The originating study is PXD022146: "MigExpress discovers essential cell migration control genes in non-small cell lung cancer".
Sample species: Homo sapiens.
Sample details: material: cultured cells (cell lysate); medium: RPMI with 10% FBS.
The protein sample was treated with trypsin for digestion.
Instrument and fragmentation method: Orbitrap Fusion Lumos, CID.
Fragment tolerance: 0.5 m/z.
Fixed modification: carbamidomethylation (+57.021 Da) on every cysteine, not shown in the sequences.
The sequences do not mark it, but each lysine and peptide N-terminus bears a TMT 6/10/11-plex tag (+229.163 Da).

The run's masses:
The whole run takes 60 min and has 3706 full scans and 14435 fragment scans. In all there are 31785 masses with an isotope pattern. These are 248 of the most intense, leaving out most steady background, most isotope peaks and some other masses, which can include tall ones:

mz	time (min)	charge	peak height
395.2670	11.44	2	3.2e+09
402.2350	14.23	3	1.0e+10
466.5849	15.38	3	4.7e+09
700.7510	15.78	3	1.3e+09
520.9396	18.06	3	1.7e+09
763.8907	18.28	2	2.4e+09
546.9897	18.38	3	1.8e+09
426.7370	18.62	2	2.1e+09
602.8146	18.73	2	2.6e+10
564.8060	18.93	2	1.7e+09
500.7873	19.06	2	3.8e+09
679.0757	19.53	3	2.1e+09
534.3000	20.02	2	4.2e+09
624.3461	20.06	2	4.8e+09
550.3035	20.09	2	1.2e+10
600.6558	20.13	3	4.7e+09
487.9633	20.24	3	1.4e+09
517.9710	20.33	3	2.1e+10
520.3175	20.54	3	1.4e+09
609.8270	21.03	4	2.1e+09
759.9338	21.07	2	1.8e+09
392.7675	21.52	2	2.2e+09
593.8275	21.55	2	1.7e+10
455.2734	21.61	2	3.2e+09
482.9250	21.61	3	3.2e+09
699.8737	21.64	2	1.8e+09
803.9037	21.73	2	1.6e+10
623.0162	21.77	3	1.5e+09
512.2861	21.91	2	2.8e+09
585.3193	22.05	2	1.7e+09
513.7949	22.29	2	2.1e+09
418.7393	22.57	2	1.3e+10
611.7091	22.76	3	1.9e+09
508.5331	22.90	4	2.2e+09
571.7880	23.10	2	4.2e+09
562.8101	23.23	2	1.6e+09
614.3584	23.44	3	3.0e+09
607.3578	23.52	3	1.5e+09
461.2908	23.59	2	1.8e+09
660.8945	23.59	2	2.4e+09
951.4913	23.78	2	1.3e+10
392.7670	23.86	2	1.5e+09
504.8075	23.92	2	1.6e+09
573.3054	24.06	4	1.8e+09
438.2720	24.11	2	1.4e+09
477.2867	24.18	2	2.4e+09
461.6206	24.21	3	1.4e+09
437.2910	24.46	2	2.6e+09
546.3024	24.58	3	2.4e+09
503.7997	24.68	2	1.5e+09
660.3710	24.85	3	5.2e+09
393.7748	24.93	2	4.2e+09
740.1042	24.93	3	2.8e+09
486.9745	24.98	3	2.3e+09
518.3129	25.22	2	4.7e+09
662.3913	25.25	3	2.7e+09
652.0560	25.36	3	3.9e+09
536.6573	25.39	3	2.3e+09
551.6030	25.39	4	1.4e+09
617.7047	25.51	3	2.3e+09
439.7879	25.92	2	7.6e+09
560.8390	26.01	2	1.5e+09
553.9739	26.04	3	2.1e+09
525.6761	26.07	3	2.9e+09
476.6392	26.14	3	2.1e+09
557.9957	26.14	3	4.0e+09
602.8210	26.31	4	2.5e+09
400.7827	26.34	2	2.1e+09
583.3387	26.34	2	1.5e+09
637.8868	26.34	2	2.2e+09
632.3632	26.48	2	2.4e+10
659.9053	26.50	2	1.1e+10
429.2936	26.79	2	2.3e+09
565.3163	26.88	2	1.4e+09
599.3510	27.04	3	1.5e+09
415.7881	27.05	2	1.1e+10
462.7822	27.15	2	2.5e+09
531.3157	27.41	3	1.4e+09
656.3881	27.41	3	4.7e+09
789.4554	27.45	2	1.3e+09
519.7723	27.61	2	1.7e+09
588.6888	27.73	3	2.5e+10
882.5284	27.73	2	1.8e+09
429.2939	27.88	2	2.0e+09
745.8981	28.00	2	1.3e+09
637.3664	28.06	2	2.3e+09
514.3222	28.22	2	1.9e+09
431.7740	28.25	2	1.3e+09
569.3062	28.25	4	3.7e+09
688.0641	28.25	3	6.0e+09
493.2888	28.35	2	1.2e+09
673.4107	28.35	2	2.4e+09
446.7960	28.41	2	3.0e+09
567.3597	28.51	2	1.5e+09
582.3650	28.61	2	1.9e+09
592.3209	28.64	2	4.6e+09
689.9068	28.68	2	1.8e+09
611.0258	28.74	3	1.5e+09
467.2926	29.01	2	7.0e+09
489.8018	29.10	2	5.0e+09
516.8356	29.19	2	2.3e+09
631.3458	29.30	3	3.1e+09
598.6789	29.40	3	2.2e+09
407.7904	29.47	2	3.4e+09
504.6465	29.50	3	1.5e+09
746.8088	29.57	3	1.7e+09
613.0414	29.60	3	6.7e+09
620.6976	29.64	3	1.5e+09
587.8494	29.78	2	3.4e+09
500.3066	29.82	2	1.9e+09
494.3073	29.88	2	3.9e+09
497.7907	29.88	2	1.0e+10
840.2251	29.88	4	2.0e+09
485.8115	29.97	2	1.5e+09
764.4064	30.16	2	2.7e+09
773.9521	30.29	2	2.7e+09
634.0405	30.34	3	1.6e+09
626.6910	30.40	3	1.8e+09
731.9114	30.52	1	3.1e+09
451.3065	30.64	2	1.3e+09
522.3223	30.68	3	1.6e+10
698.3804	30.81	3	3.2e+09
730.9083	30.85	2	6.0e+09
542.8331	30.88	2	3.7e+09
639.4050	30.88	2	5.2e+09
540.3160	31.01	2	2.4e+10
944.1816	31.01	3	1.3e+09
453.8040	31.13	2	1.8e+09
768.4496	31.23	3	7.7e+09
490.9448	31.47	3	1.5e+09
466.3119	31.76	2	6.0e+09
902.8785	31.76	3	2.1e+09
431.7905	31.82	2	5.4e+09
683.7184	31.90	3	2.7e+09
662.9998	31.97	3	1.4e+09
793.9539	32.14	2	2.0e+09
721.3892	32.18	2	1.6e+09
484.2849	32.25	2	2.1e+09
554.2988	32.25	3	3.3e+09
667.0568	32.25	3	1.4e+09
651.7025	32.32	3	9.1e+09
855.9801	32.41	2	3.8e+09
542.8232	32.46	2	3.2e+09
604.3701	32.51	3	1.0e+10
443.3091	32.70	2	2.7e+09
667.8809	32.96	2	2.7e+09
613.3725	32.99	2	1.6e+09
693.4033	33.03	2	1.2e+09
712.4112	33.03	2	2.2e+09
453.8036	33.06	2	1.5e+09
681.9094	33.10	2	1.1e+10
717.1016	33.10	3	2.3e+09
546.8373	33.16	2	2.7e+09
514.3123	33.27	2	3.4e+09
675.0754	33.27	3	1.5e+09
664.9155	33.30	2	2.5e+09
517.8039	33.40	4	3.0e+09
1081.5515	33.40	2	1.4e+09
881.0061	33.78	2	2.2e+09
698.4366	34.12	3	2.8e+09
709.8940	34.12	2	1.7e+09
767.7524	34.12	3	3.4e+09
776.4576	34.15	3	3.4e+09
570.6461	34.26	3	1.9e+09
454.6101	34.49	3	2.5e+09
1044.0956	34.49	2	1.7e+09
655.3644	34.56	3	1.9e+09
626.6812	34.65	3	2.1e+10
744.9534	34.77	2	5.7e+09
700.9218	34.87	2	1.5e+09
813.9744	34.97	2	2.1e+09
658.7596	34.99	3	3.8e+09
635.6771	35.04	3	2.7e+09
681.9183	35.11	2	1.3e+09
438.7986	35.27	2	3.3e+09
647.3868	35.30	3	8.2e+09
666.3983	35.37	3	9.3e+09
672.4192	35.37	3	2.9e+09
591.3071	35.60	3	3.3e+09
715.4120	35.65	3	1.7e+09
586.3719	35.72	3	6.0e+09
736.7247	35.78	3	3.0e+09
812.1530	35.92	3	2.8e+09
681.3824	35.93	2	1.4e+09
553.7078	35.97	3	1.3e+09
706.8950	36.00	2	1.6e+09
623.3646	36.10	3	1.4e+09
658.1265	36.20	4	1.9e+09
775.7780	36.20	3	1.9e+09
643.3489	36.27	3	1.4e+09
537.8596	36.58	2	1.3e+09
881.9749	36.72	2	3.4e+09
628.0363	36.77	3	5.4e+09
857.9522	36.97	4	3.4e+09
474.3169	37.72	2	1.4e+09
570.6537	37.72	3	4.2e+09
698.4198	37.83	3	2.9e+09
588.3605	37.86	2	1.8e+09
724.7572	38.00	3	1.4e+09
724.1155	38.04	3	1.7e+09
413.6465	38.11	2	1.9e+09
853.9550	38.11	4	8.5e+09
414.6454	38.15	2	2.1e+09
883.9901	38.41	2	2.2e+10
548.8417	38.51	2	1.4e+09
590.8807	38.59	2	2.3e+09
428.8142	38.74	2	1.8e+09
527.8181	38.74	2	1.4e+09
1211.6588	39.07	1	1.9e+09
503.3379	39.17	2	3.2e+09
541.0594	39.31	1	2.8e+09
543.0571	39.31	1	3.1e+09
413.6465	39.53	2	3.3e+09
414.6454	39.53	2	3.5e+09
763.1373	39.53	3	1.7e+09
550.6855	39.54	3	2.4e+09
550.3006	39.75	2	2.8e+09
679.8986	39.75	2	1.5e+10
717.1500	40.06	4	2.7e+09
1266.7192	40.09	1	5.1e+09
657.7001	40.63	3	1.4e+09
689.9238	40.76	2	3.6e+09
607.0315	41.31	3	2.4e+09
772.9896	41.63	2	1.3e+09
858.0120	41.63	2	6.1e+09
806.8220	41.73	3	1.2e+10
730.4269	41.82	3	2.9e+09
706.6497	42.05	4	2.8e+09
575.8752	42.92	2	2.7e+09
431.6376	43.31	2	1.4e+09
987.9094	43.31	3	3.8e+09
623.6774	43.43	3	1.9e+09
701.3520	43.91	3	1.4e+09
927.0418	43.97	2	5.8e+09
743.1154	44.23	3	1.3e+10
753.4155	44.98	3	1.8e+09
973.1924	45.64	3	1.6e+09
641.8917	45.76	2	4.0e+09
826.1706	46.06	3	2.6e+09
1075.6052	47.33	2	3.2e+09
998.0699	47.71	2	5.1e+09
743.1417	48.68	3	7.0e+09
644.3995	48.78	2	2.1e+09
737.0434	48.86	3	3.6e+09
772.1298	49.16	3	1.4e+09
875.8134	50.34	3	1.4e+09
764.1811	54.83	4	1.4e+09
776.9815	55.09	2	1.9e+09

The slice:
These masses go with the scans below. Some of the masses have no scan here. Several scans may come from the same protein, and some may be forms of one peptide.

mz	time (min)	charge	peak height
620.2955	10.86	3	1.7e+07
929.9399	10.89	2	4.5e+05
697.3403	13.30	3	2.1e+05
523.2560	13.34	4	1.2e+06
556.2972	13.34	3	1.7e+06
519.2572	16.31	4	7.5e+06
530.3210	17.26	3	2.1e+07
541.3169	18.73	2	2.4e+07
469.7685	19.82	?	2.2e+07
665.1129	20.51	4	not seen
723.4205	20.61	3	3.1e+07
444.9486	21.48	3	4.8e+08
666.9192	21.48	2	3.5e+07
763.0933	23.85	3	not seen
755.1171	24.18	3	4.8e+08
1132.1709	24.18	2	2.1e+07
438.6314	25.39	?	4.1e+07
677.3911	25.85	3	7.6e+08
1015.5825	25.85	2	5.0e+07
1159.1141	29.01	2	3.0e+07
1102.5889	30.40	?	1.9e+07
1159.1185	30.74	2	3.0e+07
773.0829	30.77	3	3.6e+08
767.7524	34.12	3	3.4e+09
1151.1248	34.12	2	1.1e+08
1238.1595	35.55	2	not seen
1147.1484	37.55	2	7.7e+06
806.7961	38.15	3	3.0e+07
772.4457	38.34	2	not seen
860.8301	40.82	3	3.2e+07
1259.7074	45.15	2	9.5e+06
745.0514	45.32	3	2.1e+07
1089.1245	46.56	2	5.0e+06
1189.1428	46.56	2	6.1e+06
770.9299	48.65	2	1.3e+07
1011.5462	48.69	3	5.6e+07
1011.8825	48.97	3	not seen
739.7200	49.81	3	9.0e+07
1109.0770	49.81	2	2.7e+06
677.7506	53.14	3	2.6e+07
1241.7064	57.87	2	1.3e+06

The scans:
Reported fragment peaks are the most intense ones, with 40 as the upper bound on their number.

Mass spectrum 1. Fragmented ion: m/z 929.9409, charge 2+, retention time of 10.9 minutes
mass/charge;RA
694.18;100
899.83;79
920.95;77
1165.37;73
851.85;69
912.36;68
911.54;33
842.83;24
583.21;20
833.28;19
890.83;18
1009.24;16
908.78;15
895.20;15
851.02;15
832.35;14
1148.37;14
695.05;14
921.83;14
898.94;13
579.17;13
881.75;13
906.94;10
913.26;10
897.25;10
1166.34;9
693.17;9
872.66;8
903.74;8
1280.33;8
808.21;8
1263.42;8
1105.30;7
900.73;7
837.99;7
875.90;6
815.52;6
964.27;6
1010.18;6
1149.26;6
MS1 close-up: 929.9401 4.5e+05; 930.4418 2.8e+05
Ions assigned: y10 at 895.20, y12 +NR at 1165.37, y12²⁺ at 583.21, b3 +YGE at 579.17, b4 +D at 694.18, b5 +N at 808.21, b6 +R at 964.27, b11²⁺ at 693.17, b15²⁺ at 842.83, y12-NH3 at 1148.37, y13-NH3 at 1263.42, prec-H2O²⁺ at 920.95, b4 iso1 at 695.05, y12-NH3 iso1 at 1149.26
Call: YGEDNRGYGGSQGGGR, 0.90
From: TATA-binding protein-associated factor 2N (TAF15, Q92804)

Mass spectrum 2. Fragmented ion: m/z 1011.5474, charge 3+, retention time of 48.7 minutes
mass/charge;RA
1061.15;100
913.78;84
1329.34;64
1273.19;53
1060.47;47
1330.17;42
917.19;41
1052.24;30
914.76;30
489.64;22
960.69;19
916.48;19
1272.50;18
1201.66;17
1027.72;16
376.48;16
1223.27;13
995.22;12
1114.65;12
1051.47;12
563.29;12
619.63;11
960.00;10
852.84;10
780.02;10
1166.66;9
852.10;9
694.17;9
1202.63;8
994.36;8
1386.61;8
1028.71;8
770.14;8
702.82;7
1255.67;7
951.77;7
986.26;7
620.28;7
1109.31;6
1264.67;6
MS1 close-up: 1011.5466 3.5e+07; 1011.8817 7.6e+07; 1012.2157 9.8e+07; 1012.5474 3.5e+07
Ions assigned: y1 +K at 376.48, y2 +L at 489.64, y4 +NV at 702.82, y6 +PN at 913.78, y7 +N at 1027.72, y8 +S at 1114.65, y9 +S at 1201.66, b9 at 1255.67, b10²⁺ +M at 694.17, b13²⁺ +STQ at 852.10, b14²⁺ +E at 916.48, b15²⁺ +S at 960.00, b17²⁺ +SN at 1060.47, b18²⁺ +P at 1109.31, b20²⁺ +NN at 1223.27, b22²⁺ +VL at 1329.34, y6 iso1 at 914.76, y7 iso1 at 1028.71, y9 iso1 at 1202.63
Call: LVHSLFESIMSTQESSNPNNVLK, 0.99
From: Phosphoribosylformylglycinamidine synthase (PFAS, O15067)

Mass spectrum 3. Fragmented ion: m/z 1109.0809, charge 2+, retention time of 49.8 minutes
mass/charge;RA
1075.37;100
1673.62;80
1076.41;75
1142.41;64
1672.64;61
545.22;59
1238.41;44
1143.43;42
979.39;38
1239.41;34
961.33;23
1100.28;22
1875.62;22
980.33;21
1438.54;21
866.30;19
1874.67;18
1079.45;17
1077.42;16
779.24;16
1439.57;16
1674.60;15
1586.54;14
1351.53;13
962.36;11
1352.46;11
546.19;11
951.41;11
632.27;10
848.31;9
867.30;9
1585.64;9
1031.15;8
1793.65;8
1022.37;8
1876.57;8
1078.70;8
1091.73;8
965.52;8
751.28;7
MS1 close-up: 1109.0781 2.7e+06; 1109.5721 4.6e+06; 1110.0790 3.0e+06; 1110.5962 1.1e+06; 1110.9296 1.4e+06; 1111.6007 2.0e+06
Ions assigned: y8 at 1075.37, y9 +Y at 1238.41, y10 +L at 1351.53, y11 +S at 1438.54, y12 +F at 1585.64, y13 +S at 1672.64, y15 +SD at 1874.67, b3 +LSD at 545.22, b4 +S at 632.27, b5 +F at 779.24, b6 +S at 866.30, b7 +L at 979.39, b8 +Y at 1142.41, b14²⁺ at 965.52, b15²⁺ +L at 1022.37, b6-H2O at 848.31, a5 at 751.28, a7 at 951.41, b7-H2O or y7-NH3 at 961.33, b3 iso1 at 546.19, b6 iso1 at 867.30, b7 iso1 at 980.33, y8 iso1 at 1076.41, b8 iso1 at 1143.43, y10 iso1 at 1352.46, y11 iso1 at 1439.57, y15 iso1 at 1875.62
Call: LSDSFSLYPQFMFHLR, 0.99
From: Protein transport protein Sec23B (SEC23B, Q15437)

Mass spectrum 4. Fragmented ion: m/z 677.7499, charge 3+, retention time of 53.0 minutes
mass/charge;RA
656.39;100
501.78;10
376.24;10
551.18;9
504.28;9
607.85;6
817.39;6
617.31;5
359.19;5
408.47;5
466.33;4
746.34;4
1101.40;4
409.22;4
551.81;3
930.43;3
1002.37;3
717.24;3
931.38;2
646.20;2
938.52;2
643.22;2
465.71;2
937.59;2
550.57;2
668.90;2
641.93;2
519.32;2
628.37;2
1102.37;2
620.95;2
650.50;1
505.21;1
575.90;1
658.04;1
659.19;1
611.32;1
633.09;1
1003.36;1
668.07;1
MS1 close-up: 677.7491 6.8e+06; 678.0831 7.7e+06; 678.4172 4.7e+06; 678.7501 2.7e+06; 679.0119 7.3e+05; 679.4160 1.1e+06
Ions assigned: y1 +K at 376.24, y2 +Q at 504.28, y3 +L at 617.31, y4 +E at 746.34, y5 +A at 817.39, y6 +I at 930.43, y6²⁺ at 465.71, b6²⁺ at 551.18, b7²⁺ +I at 607.85, b8²⁺ +A at 643.22, y1-NH3 at 359.19, y2 iso1 at 505.21
Call: SGLQKEIAELQK, 0.90
From: Fos-related antigen 2 (FOSL2, P15408)

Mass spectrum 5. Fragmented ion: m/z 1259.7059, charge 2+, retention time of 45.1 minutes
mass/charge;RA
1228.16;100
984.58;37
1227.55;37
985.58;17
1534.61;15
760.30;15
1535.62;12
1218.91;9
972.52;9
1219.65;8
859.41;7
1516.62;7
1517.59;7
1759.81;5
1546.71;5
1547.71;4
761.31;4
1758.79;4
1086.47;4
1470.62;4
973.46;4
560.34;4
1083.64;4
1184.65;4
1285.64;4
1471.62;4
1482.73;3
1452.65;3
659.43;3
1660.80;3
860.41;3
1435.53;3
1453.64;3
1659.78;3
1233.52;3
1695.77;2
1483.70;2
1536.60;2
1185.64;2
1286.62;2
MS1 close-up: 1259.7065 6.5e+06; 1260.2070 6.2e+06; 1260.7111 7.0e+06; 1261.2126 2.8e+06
Ions assigned: y3 +LAK at 560.34, y4 +V at 659.43, y7 +PEV at 984.58, y8 +V at 1083.64, y9 +T at 1184.65, y10 +T at 1285.64, y12 +NM(ox) at 1546.71, y13 +I at 1659.78, b5 at 760.30, b6 +V at 859.41, b7 +I at 972.52, b8 +N at 1086.47, b9 +M(ox) at 1233.52, b11 +TT at 1435.53, b12 +V at 1534.61, b12-H2O at 1516.62, b5 iso1 at 761.31, b6 iso1 at 860.41, b7 iso1 at 973.46, y7 iso1 at 985.58, y9 iso1 at 1185.64, y10 iso1 at 1286.62, b12 iso1 at 1535.62, y12 iso1 at 1547.71, y13 iso1 at 1660.80
Call: TWGADVINM(ox)TTVPEVVLAK, 0.99
From: S-methyl-5'-thioadenosine phosphorylase (MTAP, Q13126)

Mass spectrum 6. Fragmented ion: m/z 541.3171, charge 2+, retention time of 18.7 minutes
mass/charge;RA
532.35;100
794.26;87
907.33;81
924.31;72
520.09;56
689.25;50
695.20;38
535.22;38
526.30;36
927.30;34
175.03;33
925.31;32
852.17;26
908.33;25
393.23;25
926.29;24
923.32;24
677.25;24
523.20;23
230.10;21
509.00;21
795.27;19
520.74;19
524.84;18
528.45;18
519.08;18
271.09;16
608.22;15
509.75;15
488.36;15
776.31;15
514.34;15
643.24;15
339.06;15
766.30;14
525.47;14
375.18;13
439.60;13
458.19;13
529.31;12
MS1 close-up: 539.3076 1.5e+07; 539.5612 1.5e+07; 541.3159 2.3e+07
Ions assigned: y1 +R at 175.03, y6 at 689.25, b1 +Y at 393.23, b3 +SQ at 608.22, b4 +S at 695.20, b5 +V at 794.26, b6 +I at 907.33, y2-NH3 at 271.09, b4-H2O at 677.25, b5-H2O at 776.31, a5 at 766.30, prec-H2O²⁺ at 532.35, b5 iso1 at 795.27, b6 iso1 at 908.33
Call: YSQSVIR, 0.95
From: Glutamine and serine-rich protein 1 (QSER1, Q2KHR3)

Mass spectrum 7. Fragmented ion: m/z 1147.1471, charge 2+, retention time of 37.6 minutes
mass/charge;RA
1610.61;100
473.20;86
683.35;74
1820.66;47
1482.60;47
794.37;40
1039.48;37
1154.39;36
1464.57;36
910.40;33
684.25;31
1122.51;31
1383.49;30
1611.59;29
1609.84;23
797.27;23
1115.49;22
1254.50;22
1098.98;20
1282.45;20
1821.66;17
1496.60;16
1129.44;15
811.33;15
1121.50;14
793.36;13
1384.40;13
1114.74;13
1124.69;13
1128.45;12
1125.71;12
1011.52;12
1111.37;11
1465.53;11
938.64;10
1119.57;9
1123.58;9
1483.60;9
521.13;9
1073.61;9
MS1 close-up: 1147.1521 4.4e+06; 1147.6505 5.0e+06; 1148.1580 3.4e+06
Ions assigned: y2 +PK at 473.20, y4 +PL at 683.35, y5 +Q at 811.33, y6 +V at 910.40, y7 +T at 1011.52, y9 +DQ at 1254.50, y11 +LE at 1496.60, y12 +L at 1609.84, b2 +QY at 521.13, b4 +YL at 797.27, b6 +LE at 1039.48, b7 +D at 1154.39, b8 +Q at 1282.45, b10 +TV at 1482.60, b11 +Q at 1610.61, b13 +PL at 1820.66, y5-H2O at 793.36, y8-H2O at 1121.50, y8-NH3 at 1122.51, b10-H2O at 1464.57, b9 or y10 at 1383.49, y8-NH3 iso1 at 1123.58, b10 iso1 at 1483.60, b11 iso1 at 1611.59, b13 iso1 at 1821.66
Call: QYYLLEDQTVQPLPK, 0.99
From: Microspherule protein 1 (MCRS1, Q96EZ8)

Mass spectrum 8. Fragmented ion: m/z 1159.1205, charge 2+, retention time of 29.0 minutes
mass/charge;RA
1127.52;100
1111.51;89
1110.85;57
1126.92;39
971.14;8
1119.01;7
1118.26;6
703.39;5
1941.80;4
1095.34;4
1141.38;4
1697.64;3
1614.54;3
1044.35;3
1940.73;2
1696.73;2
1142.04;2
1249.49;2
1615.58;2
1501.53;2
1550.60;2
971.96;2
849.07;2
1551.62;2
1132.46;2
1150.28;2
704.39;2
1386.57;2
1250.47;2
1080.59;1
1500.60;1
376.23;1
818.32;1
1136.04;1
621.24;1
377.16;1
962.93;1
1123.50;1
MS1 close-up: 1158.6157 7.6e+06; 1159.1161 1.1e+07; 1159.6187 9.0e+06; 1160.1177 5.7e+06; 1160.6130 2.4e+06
Ions assigned: y4 at 703.39, y5 +D at 818.32, y10 at 1249.49, y14 at 1696.73, y16 +PF at 1940.73, y16²⁺ at 971.14, b13 at 1614.54, b16 +TLL at 1941.80, y4 iso1 at 704.39, y10 iso1 at 1250.47, b13 iso1 at 1615.58
Call: M(ox)PFPVNHGASSEDTLLK, 0.90
From: Ubiquitin carboxyl-terminal hydrolase isozyme L1 (UCHL1, P09936)

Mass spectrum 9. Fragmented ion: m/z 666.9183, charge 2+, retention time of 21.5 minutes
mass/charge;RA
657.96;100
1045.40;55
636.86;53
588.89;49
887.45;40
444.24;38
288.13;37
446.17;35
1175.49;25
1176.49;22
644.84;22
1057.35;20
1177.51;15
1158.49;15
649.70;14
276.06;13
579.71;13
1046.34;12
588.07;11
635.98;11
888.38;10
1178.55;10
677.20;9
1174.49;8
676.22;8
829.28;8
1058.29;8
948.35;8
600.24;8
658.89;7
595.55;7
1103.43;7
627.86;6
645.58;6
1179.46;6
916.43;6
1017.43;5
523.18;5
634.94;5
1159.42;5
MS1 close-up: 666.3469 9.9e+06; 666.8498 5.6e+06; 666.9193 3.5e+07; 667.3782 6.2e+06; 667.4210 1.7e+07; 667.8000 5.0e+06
Ions assigned: y2 +LR at 288.13, y5 +LKE at 887.45, y5²⁺ at 444.24, b2 +TD at 446.17, b4 +LK at 916.43, b5 +E at 1045.40, b5²⁺ at 523.18, b6 +L at 1158.49, b6²⁺ at 579.71, a5 at 1017.43, prec-H2O²⁺ at 657.96, y5 iso1 at 888.38, b5 iso1 at 1046.34, b6 iso1 at 1159.42
Call: TDLKELR, 0.70
From: UDP-glucose:glycoprotein glucosyltransferase 1 (UGGT1, Q9NYU2) (or a close relative), if the peptide is right

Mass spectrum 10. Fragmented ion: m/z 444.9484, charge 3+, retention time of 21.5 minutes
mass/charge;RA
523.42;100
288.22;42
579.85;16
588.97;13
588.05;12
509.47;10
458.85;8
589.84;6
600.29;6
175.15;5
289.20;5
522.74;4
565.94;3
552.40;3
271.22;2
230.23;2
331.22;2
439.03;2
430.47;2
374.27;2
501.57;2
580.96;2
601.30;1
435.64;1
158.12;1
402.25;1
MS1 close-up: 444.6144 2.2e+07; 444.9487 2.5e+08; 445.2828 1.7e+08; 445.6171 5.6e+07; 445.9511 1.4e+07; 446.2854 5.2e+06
Ions assigned: y1 +R at 175.15, y2 +L at 288.22, b1 +T at 331.22, b4²⁺ +DLK at 458.85, b5²⁺ +E at 523.42, b6²⁺ +L at 579.85, y2-NH3 at 271.22, prec-H2O³⁺ at 439.03
Call: TDLKELR, 0.85; else TDLKEIR, 0.05
From: UDP-glucose:glycoprotein glucosyltransferase 1 (UGGT1, Q9NYU2) (or a close relative)

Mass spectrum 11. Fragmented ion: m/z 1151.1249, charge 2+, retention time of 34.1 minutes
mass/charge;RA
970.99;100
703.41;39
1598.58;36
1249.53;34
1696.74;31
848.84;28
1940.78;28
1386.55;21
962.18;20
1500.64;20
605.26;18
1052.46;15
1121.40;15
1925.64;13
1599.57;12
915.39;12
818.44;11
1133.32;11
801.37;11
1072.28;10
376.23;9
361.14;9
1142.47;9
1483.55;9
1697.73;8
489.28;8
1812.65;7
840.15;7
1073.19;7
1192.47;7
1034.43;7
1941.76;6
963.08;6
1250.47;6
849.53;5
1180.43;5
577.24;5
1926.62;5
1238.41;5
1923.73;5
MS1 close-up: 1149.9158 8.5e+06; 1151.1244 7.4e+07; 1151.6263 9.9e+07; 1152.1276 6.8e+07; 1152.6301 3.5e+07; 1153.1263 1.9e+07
Relative to scan 8, the neutral mass is about 15.99 Da lighter. Shared peaks include scan 8's y4, y5, y10, y14, y16 and y16²⁺. Shifted by that mass: that scan's b13 to 1598.58, b16 to 1925.64.
Ions assigned: y1 +K at 376.23, y2 +L at 489.28, y4 +TL at 703.41, y5 +D at 818.44, y8 +SSE at 1121.40, y9 +A at 1192.47, y10 +G at 1249.53, y11 +H at 1386.55, y12 +N at 1500.64, y14 +PV at 1696.74, y14²⁺ at 848.84, y16 +PF at 1940.78, y16²⁺ at 970.99, b1 +M at 361.14, b3 +PF at 605.26, b5 +PV at 801.37, b6 +N at 915.39, b7 +H at 1052.46, b9 +GA at 1180.43, b12 +SSE at 1483.55, b13 +D at 1598.58, b15 +TL at 1812.65, b16 +L at 1925.64, y16-NH3 at 1923.73, y16-H2O²⁺ at 962.18, a3 at 577.24, y14 iso1 at 1697.73, b16 iso1 at 1926.62, y16 iso1 at 1941.76
Call: MPFPVNHGASSEDTLLK, 0.99
From: Ubiquitin carboxyl-terminal hydrolase isozyme L1 (UCHL1, P09936)

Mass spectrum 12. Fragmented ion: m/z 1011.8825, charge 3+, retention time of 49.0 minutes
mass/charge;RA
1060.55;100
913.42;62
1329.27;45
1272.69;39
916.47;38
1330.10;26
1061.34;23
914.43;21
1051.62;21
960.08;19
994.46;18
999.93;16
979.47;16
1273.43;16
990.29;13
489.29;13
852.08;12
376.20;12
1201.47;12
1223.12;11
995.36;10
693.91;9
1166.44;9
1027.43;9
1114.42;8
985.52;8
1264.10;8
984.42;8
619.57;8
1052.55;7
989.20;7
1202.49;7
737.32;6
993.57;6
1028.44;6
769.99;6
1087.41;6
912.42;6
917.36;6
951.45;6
Ions assigned: y1 +K at 376.20, y2 +L at 489.29, y6 at 913.42, y7 +N at 1027.43, y8 +S at 1114.42, y9 +S at 1201.47, y16²⁺ at 989.20, b10²⁺ at 693.91, b11²⁺ +S at 737.32, b13²⁺ +TQ at 852.08, b14²⁺ +E at 916.47, b15²⁺ +S at 960.08, b17²⁺ +SN at 1060.55, b19²⁺ +PN at 1166.44, b20²⁺ +N at 1223.12, b21²⁺ +V at 1272.69, b22²⁺ +L at 1329.27, b16-H2O²⁺ at 994.46, b17-H2O²⁺ at 1051.62, y6 iso1 at 914.43, y7 iso1 at 1028.44, y9 iso1 at 1202.49
Call: LVHSLFESIMSTQESSNPNNVLK via the M+1 peak, 0.99
From: Phosphoribosylformylglycinamidine synthase (PFAS, O15067)

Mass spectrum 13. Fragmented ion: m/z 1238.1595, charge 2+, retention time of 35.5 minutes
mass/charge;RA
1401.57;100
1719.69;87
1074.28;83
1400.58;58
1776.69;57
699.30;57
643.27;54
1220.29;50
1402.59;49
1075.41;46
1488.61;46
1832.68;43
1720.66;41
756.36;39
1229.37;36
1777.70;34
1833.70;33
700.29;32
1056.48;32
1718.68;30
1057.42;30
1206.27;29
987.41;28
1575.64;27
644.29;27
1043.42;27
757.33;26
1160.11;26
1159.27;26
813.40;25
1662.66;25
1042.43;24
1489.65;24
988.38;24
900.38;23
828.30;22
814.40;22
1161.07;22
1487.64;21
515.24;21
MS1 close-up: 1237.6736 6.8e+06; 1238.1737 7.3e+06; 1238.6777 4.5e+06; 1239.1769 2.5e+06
Ions assigned: y4 at 699.30, y5 +E at 828.30, y7 +TL at 1042.43, y10 +PN(deam)F at 1401.57, y11 +S at 1488.61, y12 +S at 1575.64, y13 +S at 1662.66, y14 +G at 1719.69, y15 +L at 1832.68, b2 +VW at 515.24, b3 +Q at 643.27, b4 +L at 756.36, b5 +G at 813.40, b6 +S at 900.38, b7 +S at 987.41, b14 at 1776.69, b8-H2O at 1056.48, y17²⁺ or b8 at 1074.28, prec-H2O²⁺ at 1229.37, b3 iso1 at 644.29, y4 iso1 at 700.29, y10 iso1 at 1402.59, y11 iso1 at 1489.65, y14 iso1 at 1720.66, b14 iso1 at 1777.70
Call: VWQLGSSSPN(deam)FTLEGHEK, 0.25; else VWQLGSSSPNFTLEGHEK via the M+1 peak, 0.25
From: Coatomer subunit beta' (COPB2, P35606), if the peptide is right

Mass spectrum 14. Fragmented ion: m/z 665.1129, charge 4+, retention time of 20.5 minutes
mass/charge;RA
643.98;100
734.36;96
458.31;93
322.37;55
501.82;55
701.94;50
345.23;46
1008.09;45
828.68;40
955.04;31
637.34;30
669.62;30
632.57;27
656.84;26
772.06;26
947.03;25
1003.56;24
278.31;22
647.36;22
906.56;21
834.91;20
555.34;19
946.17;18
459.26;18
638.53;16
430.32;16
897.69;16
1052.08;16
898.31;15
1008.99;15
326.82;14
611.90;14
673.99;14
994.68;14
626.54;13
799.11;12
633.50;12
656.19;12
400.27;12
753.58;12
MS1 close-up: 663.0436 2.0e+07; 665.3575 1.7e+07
Ions assigned: y3 +PQR at 400.27, y5²⁺ +SR at 322.37, y12²⁺ at 673.99, y13³⁺ +R at 501.82, y16²⁺ +PPD at 906.56, y17²⁺ +P at 955.04, y17³⁺ at 637.34, y18²⁺ +P at 1003.56, y18³⁺ at 669.62, y19³⁺ +P at 701.94, y20³⁺ +P at 734.36, y21³⁺ +L at 772.06, b1 +D at 345.23, b2 +L at 458.31, b3 +P at 555.34, b17²⁺ at 1008.09, b19³⁺ +SR at 753.58, b21³⁺ +PQ at 828.68, y16-H2O²⁺ at 897.69, y17-H2O²⁺ at 946.17, y18-H2O²⁺ at 994.68, a2 at 430.32, b2 iso1 at 459.26
Call: DLPPPPPPDRPYSVGAESRPQR, 0.90
From: E3 ubiquitin-protein ligase CBL (CBL, P22681)

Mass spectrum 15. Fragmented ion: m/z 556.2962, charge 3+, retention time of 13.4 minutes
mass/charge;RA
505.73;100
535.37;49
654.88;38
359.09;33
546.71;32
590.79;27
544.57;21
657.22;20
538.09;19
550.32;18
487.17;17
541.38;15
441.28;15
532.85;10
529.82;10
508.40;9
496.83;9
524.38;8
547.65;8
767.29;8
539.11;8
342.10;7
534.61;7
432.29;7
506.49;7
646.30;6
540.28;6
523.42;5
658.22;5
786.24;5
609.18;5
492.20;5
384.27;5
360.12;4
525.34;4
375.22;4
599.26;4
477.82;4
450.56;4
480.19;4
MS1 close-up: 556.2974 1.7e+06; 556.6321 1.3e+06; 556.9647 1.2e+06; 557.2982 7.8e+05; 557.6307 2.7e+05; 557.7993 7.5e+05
Ions assigned: y3 +PSR at 359.09, y4 +Q at 487.17, y6 +VA at 657.22, y7 +E at 786.24, y10²⁺ +GTN at 529.82, b2 +HL at 480.19, b3 +E at 609.18, b5 +GT at 767.29, b6²⁺ +N at 441.28, b7²⁺ +E at 505.73, b9²⁺ +VA at 590.79, b10²⁺ +Q at 654.88, y3-NH3 at 342.10, b7-H2O²⁺ at 496.83, prec-H2O³⁺ at 550.32, y3 iso1 at 360.12, y6 iso1 at 658.22
Call: HLEGTNEVAQPSR, 0.99
From: E3 ubiquitin-protein ligase Topors (TOPORS, Q9NS56)

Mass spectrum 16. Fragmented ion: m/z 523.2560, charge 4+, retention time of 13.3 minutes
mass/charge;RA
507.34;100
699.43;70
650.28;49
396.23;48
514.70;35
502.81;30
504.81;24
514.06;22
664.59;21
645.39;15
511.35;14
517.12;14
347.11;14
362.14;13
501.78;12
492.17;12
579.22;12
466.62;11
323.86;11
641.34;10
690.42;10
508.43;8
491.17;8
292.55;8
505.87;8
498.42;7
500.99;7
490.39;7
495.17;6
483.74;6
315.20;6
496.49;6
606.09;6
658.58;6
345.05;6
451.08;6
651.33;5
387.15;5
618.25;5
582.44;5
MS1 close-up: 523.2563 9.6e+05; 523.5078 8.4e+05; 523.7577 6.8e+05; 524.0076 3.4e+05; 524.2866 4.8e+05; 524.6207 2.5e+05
Ions assigned: y5 at 579.22, b1 +D at 345.05, b2 +M(ox) at 492.17, b9²⁺ at 650.28, b11³⁺ +PD at 504.81, b9-H2O²⁺ at 641.34, y12³⁺ or b10³⁺ at 466.62
Call: DM(ox)NSPTDRHPDGYLAR, 0.95
From: SLIT-ROBO Rho GTPase-activating protein 1 (SRGAP1, Q7Z6B7)

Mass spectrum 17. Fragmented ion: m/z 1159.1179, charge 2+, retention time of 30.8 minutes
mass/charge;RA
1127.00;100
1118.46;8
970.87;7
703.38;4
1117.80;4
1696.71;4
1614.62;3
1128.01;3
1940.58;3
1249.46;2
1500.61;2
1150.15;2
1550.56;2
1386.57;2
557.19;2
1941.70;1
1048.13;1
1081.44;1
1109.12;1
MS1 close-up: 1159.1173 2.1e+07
The same precursor as scan 8, but 2 min later. The peaks in common include that scan's b13, y4, y10, y14 and y16²⁺.
Ions assigned: y4 at 703.38, y10 at 1249.46, y11 +H at 1386.57, y12 +N at 1500.61, y14 +PV at 1696.71, y16²⁺ +PF at 970.87, b13 at 1614.62, prec-H2O²⁺ at 1150.15
Call: M(ox)PFPVNHGASSEDTLLK, 0.90
From: Ubiquitin carboxyl-terminal hydrolase isozyme L1 (UCHL1, P09936)

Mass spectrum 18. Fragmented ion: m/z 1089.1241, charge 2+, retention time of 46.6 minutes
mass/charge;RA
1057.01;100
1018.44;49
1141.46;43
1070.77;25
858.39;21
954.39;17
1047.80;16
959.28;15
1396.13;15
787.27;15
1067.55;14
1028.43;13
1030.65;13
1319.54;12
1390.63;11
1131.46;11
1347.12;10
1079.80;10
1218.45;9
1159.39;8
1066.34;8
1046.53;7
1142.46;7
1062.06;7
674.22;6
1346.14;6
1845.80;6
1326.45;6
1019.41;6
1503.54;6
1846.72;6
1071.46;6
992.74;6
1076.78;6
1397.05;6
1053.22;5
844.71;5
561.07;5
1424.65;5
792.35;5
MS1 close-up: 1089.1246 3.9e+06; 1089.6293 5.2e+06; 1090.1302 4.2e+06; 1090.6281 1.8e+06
Ions assigned: y5 at 792.35, y7 +PE at 1018.44, y8 +L at 1131.46, y9 +S at 1218.45, y10 +T at 1319.54, y11 +A at 1390.63, b3 +EMA at 561.07, b4 +L at 674.22, b5 +L at 787.27, b6 +A at 858.39, b7 +T at 959.28, b8 +S at 1046.53, b9 +L at 1159.39, b8-H2O at 1028.43, b9-H2O at 1141.46, b12-H2O at 1424.65, prec-H2O²⁺ at 1079.80, y7 iso1 at 1019.41, b9-H2O iso1 at 1142.46
Call: EMALLATSLPEGIM(ox)VK, 0.99
From: (E3-independent) E2 ubiquitin-conjugating enzyme (UBE2O, Q9C0C9)

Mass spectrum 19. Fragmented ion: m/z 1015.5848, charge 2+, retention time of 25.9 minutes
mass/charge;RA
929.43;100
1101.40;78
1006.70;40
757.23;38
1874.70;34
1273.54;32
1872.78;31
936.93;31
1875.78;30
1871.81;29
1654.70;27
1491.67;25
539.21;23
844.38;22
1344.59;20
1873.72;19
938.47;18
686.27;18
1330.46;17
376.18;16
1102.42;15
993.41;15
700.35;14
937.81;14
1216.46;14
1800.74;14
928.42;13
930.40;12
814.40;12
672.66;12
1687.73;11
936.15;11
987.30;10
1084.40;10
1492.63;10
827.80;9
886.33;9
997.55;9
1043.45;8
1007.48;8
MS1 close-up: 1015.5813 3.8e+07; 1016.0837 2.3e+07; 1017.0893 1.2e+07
Ions assigned: y1 +K at 376.18, y2 +Y at 539.21, y3 +F at 686.27, y4 +A at 757.23, y5 +E at 886.33, y6 +T at 987.30, y7 +N at 1101.40, y8 +D at 1216.46, y9 +N at 1330.46, y10 +K at 1687.73, y10²⁺ at 844.38, b2 +LK at 700.35, b3 +N at 814.40, b4 +D at 929.43, b5 +N at 1043.45, b7 +TE at 1273.54, b8 +A at 1344.59, b8²⁺ at 672.66, b9 +F at 1491.67, b10 +Y at 1654.70, b10²⁺ at 827.80, y7-NH3 at 1084.40, prec-H2O²⁺ at 1006.70, b4 iso1 at 930.40, y7 iso1 at 1102.42, b9 iso1 at 1492.63
Call: LKNDNTEAFYK, 0.99
From: DnaJ homolog subfamily C member 3 (DNAJC3, Q13217)

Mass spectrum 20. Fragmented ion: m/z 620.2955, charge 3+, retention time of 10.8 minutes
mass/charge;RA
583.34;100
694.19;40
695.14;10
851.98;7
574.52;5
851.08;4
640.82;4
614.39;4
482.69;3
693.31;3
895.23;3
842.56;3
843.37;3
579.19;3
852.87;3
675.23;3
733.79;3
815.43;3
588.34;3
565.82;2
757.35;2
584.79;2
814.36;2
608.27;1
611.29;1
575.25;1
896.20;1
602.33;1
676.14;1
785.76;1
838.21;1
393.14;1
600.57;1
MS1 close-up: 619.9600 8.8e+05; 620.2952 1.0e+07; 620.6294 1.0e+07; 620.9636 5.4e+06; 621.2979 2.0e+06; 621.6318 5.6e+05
The same neutral mass as scan 1, in a different charge state and at about the same time. Shared peaks include that scan's b3, b4, b11²⁺, y10 and y12²⁺.
Ions assigned: y8 at 675.23, y10 +GY at 895.23, y12²⁺ +NR at 583.34, y15²⁺ +GED at 733.79, b3 +YGE at 579.19, b4 +D at 694.19, b6²⁺ +NR at 482.69, b11²⁺ at 693.31, b12²⁺ +Q at 757.35, prec-H2O³⁺ at 614.39, y8 iso1 at 676.14, b4 iso1 at 695.14, y10 iso1 at 896.20
Call: YGEDNRGYGGSQGGGR, 0.99
From: TATA-binding protein-associated factor 2N (TAF15, Q92804)

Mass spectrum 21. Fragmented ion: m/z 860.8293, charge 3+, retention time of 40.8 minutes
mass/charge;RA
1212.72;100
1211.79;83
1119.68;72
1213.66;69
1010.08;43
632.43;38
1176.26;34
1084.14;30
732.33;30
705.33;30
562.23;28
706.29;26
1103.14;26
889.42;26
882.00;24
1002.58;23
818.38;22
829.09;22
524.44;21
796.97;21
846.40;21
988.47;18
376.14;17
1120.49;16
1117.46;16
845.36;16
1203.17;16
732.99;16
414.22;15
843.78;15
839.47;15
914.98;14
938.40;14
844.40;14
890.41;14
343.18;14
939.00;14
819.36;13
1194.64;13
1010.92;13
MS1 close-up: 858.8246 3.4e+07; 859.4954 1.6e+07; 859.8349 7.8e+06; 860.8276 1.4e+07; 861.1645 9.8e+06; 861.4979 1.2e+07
Ions assigned: y1 +K at 376.14, y2 +W at 562.23, y4²⁺ +QK at 524.44, y6²⁺ +SE at 632.43, y8²⁺ +AE at 732.33, y9²⁺ +E at 796.97, y10²⁺ +V at 846.40, y11²⁺ +A at 882.00, y12²⁺ +L at 938.40, y13²⁺ +Q at 1002.58, y14²⁺ +Y at 1084.14, y15²⁺ +A at 1119.68, b1 +I at 343.18, b2 +A at 414.22, b4 +YQ at 705.33, b5 +L at 818.38, b6 +A at 889.42, b7 +V at 988.47, b8 +E at 1117.46, b14²⁺ at 1010.08, b15²⁺ +W at 1103.14, b5 iso1 at 819.36, b6 iso1 at 890.41
Call: IAYQLAVEAESEQKWK, 0.99
From: Coatomer subunit beta' (COPB2, P35606)

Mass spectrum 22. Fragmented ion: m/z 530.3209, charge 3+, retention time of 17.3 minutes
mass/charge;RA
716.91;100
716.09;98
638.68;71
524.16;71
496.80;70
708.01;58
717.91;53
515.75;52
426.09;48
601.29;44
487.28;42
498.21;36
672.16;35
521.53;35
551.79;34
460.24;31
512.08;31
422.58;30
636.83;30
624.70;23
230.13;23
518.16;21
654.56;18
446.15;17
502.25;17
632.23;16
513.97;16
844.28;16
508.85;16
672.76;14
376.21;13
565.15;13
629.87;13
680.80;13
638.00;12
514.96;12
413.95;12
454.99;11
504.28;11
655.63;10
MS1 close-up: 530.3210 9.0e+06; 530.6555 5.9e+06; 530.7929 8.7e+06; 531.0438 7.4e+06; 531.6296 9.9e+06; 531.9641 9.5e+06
Ions assigned: y8²⁺ at 515.75, y9²⁺ +V at 565.15, y10²⁺ +E at 629.87, b2 +TE at 460.24, b6²⁺ at 551.79, b7²⁺ +V at 601.29, b8²⁺ +A at 636.83, b9²⁺ +A at 672.76, b10²⁺ +A at 708.01
Call: TEVGKEVAAAR, 0.99
From: DCC-interacting protein 13-beta (APPL2, Q8NEU8)

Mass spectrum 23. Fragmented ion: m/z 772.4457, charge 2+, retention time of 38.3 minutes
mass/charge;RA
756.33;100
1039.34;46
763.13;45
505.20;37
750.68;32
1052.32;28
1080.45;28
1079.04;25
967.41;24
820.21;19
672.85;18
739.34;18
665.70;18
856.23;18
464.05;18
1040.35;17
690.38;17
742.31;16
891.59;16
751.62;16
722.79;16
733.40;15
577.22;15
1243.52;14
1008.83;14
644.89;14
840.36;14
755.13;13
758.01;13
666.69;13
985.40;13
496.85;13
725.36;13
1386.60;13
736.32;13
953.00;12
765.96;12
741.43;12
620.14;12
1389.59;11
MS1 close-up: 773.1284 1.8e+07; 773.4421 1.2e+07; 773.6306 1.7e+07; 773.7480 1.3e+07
Ions assigned: y2 +EK at 505.20, y3 +D at 620.14, y4 +I at 733.40, y5 +S at 820.21, y6 +F at 967.41, y7 +I at 1080.45, y8 +Y at 1243.52, b2 +AY at 464.05, b3 +I at 577.22, b7 at 1039.34, prec-H2O²⁺ at 763.13, b7 iso1 at 1040.35
Call: AYIFSIDEK, 0.99
From: Integrin alpha-4 (ITGA4, P13612)

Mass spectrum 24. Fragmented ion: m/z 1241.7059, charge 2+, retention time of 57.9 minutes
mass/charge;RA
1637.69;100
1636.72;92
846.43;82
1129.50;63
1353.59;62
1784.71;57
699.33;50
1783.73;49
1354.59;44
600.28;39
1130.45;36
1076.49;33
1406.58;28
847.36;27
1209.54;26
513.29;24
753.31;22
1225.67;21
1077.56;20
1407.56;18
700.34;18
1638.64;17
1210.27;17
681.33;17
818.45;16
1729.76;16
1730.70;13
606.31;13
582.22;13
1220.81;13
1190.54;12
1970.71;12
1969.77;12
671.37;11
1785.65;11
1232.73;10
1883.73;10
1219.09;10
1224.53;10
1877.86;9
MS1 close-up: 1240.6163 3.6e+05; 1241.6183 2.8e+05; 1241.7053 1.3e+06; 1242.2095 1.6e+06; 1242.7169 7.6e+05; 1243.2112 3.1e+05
Ions assigned: y3 +TEK at 606.31, y4 +F at 753.31, y7 +PLL at 1076.49, y8 +N at 1190.54, y9 +Y at 1353.59, y12 +PAD at 1636.72, y13 +F at 1783.73, y15 +SV at 1969.77, b3 +GLL at 513.29, b4 +S at 600.28, b5 +V at 699.33, b6 +F at 846.43, b9 +PAD at 1129.50, b11 +YN at 1406.58, b14 +PLL at 1729.76, b4-H2O at 582.22, b5-H2O at 681.33, a5 at 671.37, a6 at 818.45, prec-H2O²⁺ at 1232.73, b5 iso1 at 700.34, b6 iso1 at 847.36, y7 iso1 at 1077.56, b9 iso1 at 1130.45, y9 iso1 at 1354.59, b11 iso1 at 1407.56, y12 iso1 at 1637.69, b14 iso1 at 1730.70, y13 iso1 at 1784.71, y15 iso1 at 1970.71
Call: GLLSVFPADYNPLLFTEK, 0.99
From: DNA repair and recombination protein RAD54B (RAD54B, Q9Y620)

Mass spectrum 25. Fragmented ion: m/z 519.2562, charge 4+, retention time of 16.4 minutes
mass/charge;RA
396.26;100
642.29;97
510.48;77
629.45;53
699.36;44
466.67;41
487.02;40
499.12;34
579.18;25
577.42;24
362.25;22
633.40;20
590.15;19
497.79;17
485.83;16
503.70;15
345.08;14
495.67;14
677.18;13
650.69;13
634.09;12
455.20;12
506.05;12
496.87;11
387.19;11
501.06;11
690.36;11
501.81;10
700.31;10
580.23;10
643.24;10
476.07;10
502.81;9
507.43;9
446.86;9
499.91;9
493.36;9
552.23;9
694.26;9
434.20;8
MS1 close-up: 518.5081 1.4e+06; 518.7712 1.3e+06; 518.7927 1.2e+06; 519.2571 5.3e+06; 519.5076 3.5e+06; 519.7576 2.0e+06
Against scan 16, the neutral mass is about 16.00 Da lighter. The peaks in common include scan 16's b1 and y5. Moved by the same mass, divided by the ion's charge: that scan's b2 to 476.07, b9²⁺ to 642.29.
Ions assigned: y5 at 579.18, y6 +D at 694.26, y7²⁺ +P at 396.26, y11²⁺ at 650.69, y12²⁺ +P at 699.36, y12³⁺ at 466.67, b1 +D at 345.08, b2 +M at 476.07, b3 +N at 590.15, b4 +S at 677.18, b9²⁺ at 642.29, y5 iso1 at 580.23
Call: DMNSPTDRHPDGYLAR, 0.99
From: SLIT-ROBO Rho GTPase-activating protein 1 (SRGAP1, Q7Z6B7)

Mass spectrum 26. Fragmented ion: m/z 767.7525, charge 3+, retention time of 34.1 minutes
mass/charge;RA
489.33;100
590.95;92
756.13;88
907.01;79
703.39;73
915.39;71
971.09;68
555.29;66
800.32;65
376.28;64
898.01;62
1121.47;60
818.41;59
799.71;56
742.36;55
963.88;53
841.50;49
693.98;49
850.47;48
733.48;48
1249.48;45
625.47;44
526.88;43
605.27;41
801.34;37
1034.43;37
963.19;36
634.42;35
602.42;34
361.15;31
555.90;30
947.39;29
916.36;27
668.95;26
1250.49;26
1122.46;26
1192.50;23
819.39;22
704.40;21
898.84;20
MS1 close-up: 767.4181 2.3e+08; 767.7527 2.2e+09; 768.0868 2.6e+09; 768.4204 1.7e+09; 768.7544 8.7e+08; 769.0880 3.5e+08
Same neutral mass as scan 11, at another charge and at about the same time. Shared peaks include scan 11's b6, y1, y2, y4, y5, y8, y9 and y16²⁺.
Ions assigned: y1 +K at 376.28, y2 +L at 489.33, y3 +L at 602.42, y4 +T at 703.39, y5 +D at 818.41, y6 +E at 947.39, y7 +S at 1034.43, y8 +S at 1121.47, y9 +A at 1192.50, y10²⁺ +G at 625.47, y11²⁺ +H at 693.98, y16²⁺ at 971.09, b1 +M at 361.15, b3 +PF at 605.27, b6 +PVN at 915.39, b7²⁺ +H at 526.88, b8²⁺ +G at 555.29, b9²⁺ +A at 590.95, b10²⁺ +S at 634.42, b12²⁺ +SE at 742.36, b13²⁺ +D at 799.71, b14²⁺ +T at 850.47, b15²⁺ +L at 907.01, b16²⁺ +L at 963.88, b11-H2O²⁺ at 668.95, y4 iso1 at 704.40, y5 iso1 at 819.39, b6 iso1 at 916.36, y8 iso1 at 1122.46
Call: MPFPVNHGASSEDTLLK, 0.99
From: Ubiquitin carboxyl-terminal hydrolase isozyme L1 (UCHL1, P09936)

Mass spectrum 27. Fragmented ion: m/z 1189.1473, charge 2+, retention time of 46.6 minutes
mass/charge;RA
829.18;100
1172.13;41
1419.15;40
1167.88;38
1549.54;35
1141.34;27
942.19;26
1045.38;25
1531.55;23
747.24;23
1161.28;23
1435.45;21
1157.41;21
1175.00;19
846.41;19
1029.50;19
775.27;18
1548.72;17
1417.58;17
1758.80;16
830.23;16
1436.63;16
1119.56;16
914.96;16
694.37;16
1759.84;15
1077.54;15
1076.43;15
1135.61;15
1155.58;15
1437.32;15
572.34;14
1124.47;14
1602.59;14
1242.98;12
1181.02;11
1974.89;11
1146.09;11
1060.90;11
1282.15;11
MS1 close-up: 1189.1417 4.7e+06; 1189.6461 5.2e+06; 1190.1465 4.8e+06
Ions assigned: y7 at 829.18, y8 +L at 942.19, y13 at 1531.55, y14 +A at 1602.59, y16 +GV at 1758.80, b5 at 775.27, b6 +A at 846.41, b11 at 1435.45, b12 +L at 1548.72, b16 at 1974.89, b11-H2O at 1417.58, a5 at 747.24, a8 at 1045.38, y7 iso1 at 830.23, b11 iso1 at 1436.63, y16 iso1 at 1759.84
Call: LFEGVAINNTFLPSQNDLR, 0.90
From: DNA repair and recombination protein RAD54B (RAD54B, Q9Y620)

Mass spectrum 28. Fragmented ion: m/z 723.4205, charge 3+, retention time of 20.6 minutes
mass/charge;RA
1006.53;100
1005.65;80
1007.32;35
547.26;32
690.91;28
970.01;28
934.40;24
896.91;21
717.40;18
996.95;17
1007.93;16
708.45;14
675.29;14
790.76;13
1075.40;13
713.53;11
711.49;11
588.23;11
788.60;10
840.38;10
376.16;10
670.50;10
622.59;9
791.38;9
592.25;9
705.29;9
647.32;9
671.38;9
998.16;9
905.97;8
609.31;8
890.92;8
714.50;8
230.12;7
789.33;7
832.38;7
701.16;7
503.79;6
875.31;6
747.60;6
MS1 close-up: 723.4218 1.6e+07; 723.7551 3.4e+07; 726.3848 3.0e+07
Ions assigned: y1 +K at 376.16, y3 +SE at 592.25, y5 +GK at 1006.53, y5²⁺ at 503.79, y6²⁺ +S at 547.26, y9²⁺ +SAE at 690.91, y10²⁺ +L at 747.60, y11²⁺ +S at 790.76, y12²⁺ +V at 840.38, y13²⁺ +T at 890.92, y14²⁺ +S at 934.40, b4 at 588.23, b5 +S at 675.29, b7 +LS at 875.31, b9 +AE at 1075.40, b12²⁺ +SGK at 789.33, b13²⁺ +S at 832.38, b14²⁺ +E at 896.91, y8²⁺ or a5 at 647.32, prec-H2O³⁺ at 717.40
Call: ASTVSLSAESGKSEK, 0.99
From: Isoform 2 of NADH dehydrogenase [ubiquinone] flavoprotein 3, mitochondrial (NDUFV3, P56181-2) (or a close relative)

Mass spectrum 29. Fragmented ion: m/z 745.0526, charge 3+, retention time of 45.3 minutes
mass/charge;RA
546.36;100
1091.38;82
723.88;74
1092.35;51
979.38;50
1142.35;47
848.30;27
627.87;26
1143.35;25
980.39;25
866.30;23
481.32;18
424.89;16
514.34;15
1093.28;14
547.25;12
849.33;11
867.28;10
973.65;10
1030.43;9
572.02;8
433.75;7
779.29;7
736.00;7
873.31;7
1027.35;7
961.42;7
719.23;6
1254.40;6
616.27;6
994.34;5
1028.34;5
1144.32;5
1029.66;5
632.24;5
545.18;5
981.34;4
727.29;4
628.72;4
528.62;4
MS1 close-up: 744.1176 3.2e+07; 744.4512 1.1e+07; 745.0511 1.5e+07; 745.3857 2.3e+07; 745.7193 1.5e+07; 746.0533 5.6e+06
Compared with scan 3, this peptide measures about 15.99 Da heavier. Recurring here: scan 3's b3, b4, b5, b7 and b8. Shifted by that mass, divided by the ion's charge: that scan's b14²⁺ to 973.65, b15²⁺ to 1030.43, y8 to 1091.38, y9 to 1254.40.
Ions assigned: y5 at 719.23, y7 +QF at 994.34, y8 +P at 1091.38, y8²⁺ at 546.36, y9 +Y at 1254.40, y9²⁺ at 627.87, b3 +LSD at 545.18, b4 +S at 632.24, b5 +F at 779.29, b7 +SL at 979.38, b8 +Y at 1142.35, b14²⁺ at 973.65, b15²⁺ +L at 1030.43, b7-H2O at 961.42, b8²⁺ or y4 at 572.02, b6-H2O or y6-H2O at 848.30, y6 or b6 at 866.30, b7 iso1 at 980.39, y8 iso1 at 1092.35, b8 iso1 at 1143.35
Call: LSDSFSLYPQFM(ox)FHLR, 0.99
From: Protein transport protein Sec23B (SEC23B, Q15437)

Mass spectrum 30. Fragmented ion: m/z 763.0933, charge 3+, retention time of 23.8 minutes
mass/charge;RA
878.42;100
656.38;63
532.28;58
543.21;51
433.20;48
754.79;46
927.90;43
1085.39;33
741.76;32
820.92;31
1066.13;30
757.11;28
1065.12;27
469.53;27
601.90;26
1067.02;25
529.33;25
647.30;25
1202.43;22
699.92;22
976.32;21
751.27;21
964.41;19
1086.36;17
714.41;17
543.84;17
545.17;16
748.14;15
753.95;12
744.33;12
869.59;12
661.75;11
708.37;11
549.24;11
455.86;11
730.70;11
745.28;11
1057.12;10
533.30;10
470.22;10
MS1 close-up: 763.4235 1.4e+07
Ions assigned: y2 +GK at 433.20, y3 +V at 532.28, y4 +D at 647.30, y7 +SQN at 976.32, y9 +PE at 1202.43, y9²⁺ at 601.90, b5 at 1085.39, b5²⁺ at 543.21, b7²⁺ +PE at 656.38, b8²⁺ +S at 699.92, b10²⁺ +QN at 820.92, b11²⁺ +D at 878.42, b12²⁺ +V at 927.90, y5-NH3 at 744.33, b9-H2O²⁺ at 754.79, y3 iso1 at 533.30, b5 iso1 at 1086.36
Call: TKSYFPESQNDVGK, 0.99
From: Ankyrin-3 (ANK3, Q12955)

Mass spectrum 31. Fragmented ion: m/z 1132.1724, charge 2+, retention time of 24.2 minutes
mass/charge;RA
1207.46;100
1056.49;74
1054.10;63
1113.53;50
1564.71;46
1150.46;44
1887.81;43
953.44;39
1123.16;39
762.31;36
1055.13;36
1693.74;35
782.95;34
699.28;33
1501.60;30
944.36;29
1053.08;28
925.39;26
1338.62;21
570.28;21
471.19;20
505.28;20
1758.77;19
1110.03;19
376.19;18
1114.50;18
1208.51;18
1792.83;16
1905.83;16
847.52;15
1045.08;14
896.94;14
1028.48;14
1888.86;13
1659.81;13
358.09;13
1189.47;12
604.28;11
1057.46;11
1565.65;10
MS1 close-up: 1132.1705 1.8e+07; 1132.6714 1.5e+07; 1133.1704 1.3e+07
Ions assigned: y1 +K at 376.19, y2 +E at 505.28, y5 +GTV at 762.31, y6 +Y at 925.39, y8 +PQ at 1150.46, y9 +G at 1207.46, y10 +K at 1564.71, y10²⁺ at 782.95, y11 +E at 1693.74, y11²⁺ at 847.52, y12 +V at 1792.83, y12²⁺ at 896.94, y13 +L at 1905.83, y13²⁺ at 953.44, b1 +Q at 358.09, b2 +L at 471.19, b3 +V at 570.28, b4 +E at 699.28, b5 +K at 1056.49, b6 +G at 1113.53, b8 +PQ at 1338.62, b9 +Y at 1501.60, b11 +GT at 1659.81, b12 +V at 1758.77, b13 +E at 1887.81, y9-H2O at 1189.47, a5 at 1028.48, y3 or y9²⁺ at 604.28, b13²⁺ or y13-H2O²⁺ at 944.36, prec-H2O²⁺ at 1123.16, b5 iso1 at 1057.46, b6 iso1 at 1114.50, y9 iso1 at 1208.51, y10 iso1 at 1565.65
Call: QLVEKGPQYGTVEK, 0.99
From: Protein kinase C and casein kinase substrate in neurons protein 2 (PACSIN2, Q9UNF0)

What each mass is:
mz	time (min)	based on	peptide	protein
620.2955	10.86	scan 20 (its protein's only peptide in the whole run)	YGEDNRGYGGSQGGGR	TAF15 (rests on one peptide)
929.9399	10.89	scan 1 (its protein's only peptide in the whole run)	YGEDNRGYGGSQGGGR	TAF15 (rests on one peptide)
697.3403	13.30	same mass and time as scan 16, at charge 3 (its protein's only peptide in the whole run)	DM(ox)NSPTDRHPDGYLAR	SRGAP1 (rests on one peptide)
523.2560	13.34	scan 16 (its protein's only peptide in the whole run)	DM(ox)NSPTDRHPDGYLAR	SRGAP1 (rests on one peptide)
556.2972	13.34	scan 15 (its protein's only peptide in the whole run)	HLEGTNEVAQPSR	TOPORS (rests on one peptide)
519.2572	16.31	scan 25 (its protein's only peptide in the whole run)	DMNSPTDRHPDGYLAR	SRGAP1 (rests on one peptide)
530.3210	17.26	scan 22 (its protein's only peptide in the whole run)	TEVGKEVAAAR	APPL2 (rests on one peptide)
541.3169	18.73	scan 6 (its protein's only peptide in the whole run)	YSQSVIR	QSER1 (rests on one peptide)
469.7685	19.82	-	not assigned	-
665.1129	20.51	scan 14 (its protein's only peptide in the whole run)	DLPPPPPPDRPYSVGAESRPQR	CBL (rests on one peptide)
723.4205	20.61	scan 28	ASTVSLSAESGKSEK	NDUFV3 (or a close relative)
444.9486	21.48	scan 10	TDLKELR	UGGT1 (or a close relative)
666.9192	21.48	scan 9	TDLKELR (uncertain)	UGGT1 (or a close relative), if the peptide is right
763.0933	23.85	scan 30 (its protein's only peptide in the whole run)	TKSYFPESQNDVGK	ANK3 (rests on one peptide)
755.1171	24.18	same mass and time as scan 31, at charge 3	QLVEKGPQYGTVEK	PACSIN2
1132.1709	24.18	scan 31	QLVEKGPQYGTVEK	PACSIN2
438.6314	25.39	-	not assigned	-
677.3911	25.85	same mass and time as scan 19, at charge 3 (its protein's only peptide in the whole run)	LKNDNTEAFYK	DNAJC3 (rests on one peptide)
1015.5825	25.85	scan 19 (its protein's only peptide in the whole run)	LKNDNTEAFYK	DNAJC3 (rests on one peptide)
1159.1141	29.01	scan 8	M(ox)PFPVNHGASSEDTLLK	UCHL1
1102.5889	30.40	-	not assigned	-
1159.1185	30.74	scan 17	M(ox)PFPVNHGASSEDTLLK	UCHL1
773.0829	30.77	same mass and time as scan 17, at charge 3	M(ox)PFPVNHGASSEDTLLK	UCHL1
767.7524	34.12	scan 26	MPFPVNHGASSEDTLLK	UCHL1
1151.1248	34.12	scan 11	MPFPVNHGASSEDTLLK	UCHL1
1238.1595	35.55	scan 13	VWQLGSSSPN(deam)FTLEGHEK (only a guess)	COPB2, if the peptide is right
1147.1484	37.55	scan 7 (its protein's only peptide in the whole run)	QYYLLEDQTVQPLPK	MCRS1 (rests on one peptide)
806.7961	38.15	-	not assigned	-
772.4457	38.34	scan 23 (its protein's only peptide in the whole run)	AYIFSIDEK	ITGA4 (rests on one peptide)
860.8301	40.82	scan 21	IAYQLAVEAESEQKWK	COPB2
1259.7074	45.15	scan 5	TWGADVINM(ox)TTVPEVVLAK	MTAP
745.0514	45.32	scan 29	LSDSFSLYPQFM(ox)FHLR	SEC23B
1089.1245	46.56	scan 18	EMALLATSLPEGIM(ox)VK	UBE2O
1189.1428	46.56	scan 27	LFEGVAINNTFLPSQNDLR	RAD54B
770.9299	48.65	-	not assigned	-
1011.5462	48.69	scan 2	LVHSLFESIMSTQESSNPNNVLK	PFAS
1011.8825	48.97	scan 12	LVHSLFESIMSTQESSNPNNVLK via the M+1 peak	PFAS
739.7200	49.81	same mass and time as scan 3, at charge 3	LSDSFSLYPQFMFHLR	SEC23B
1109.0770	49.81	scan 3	LSDSFSLYPQFMFHLR	SEC23B
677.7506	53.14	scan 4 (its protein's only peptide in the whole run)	SGLQKEIAELQK	FOSL2 (rests on one peptide)
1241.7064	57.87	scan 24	GLLSVFPADYNPLLFTEK	RAD54B

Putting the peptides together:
- Scans 24 and 27: 2 peptides of DNA repair and recombination protein RAD54B (RAD54B, Q9Y620). These scans cover residues 43-61 and 622-639 of its 910 residues.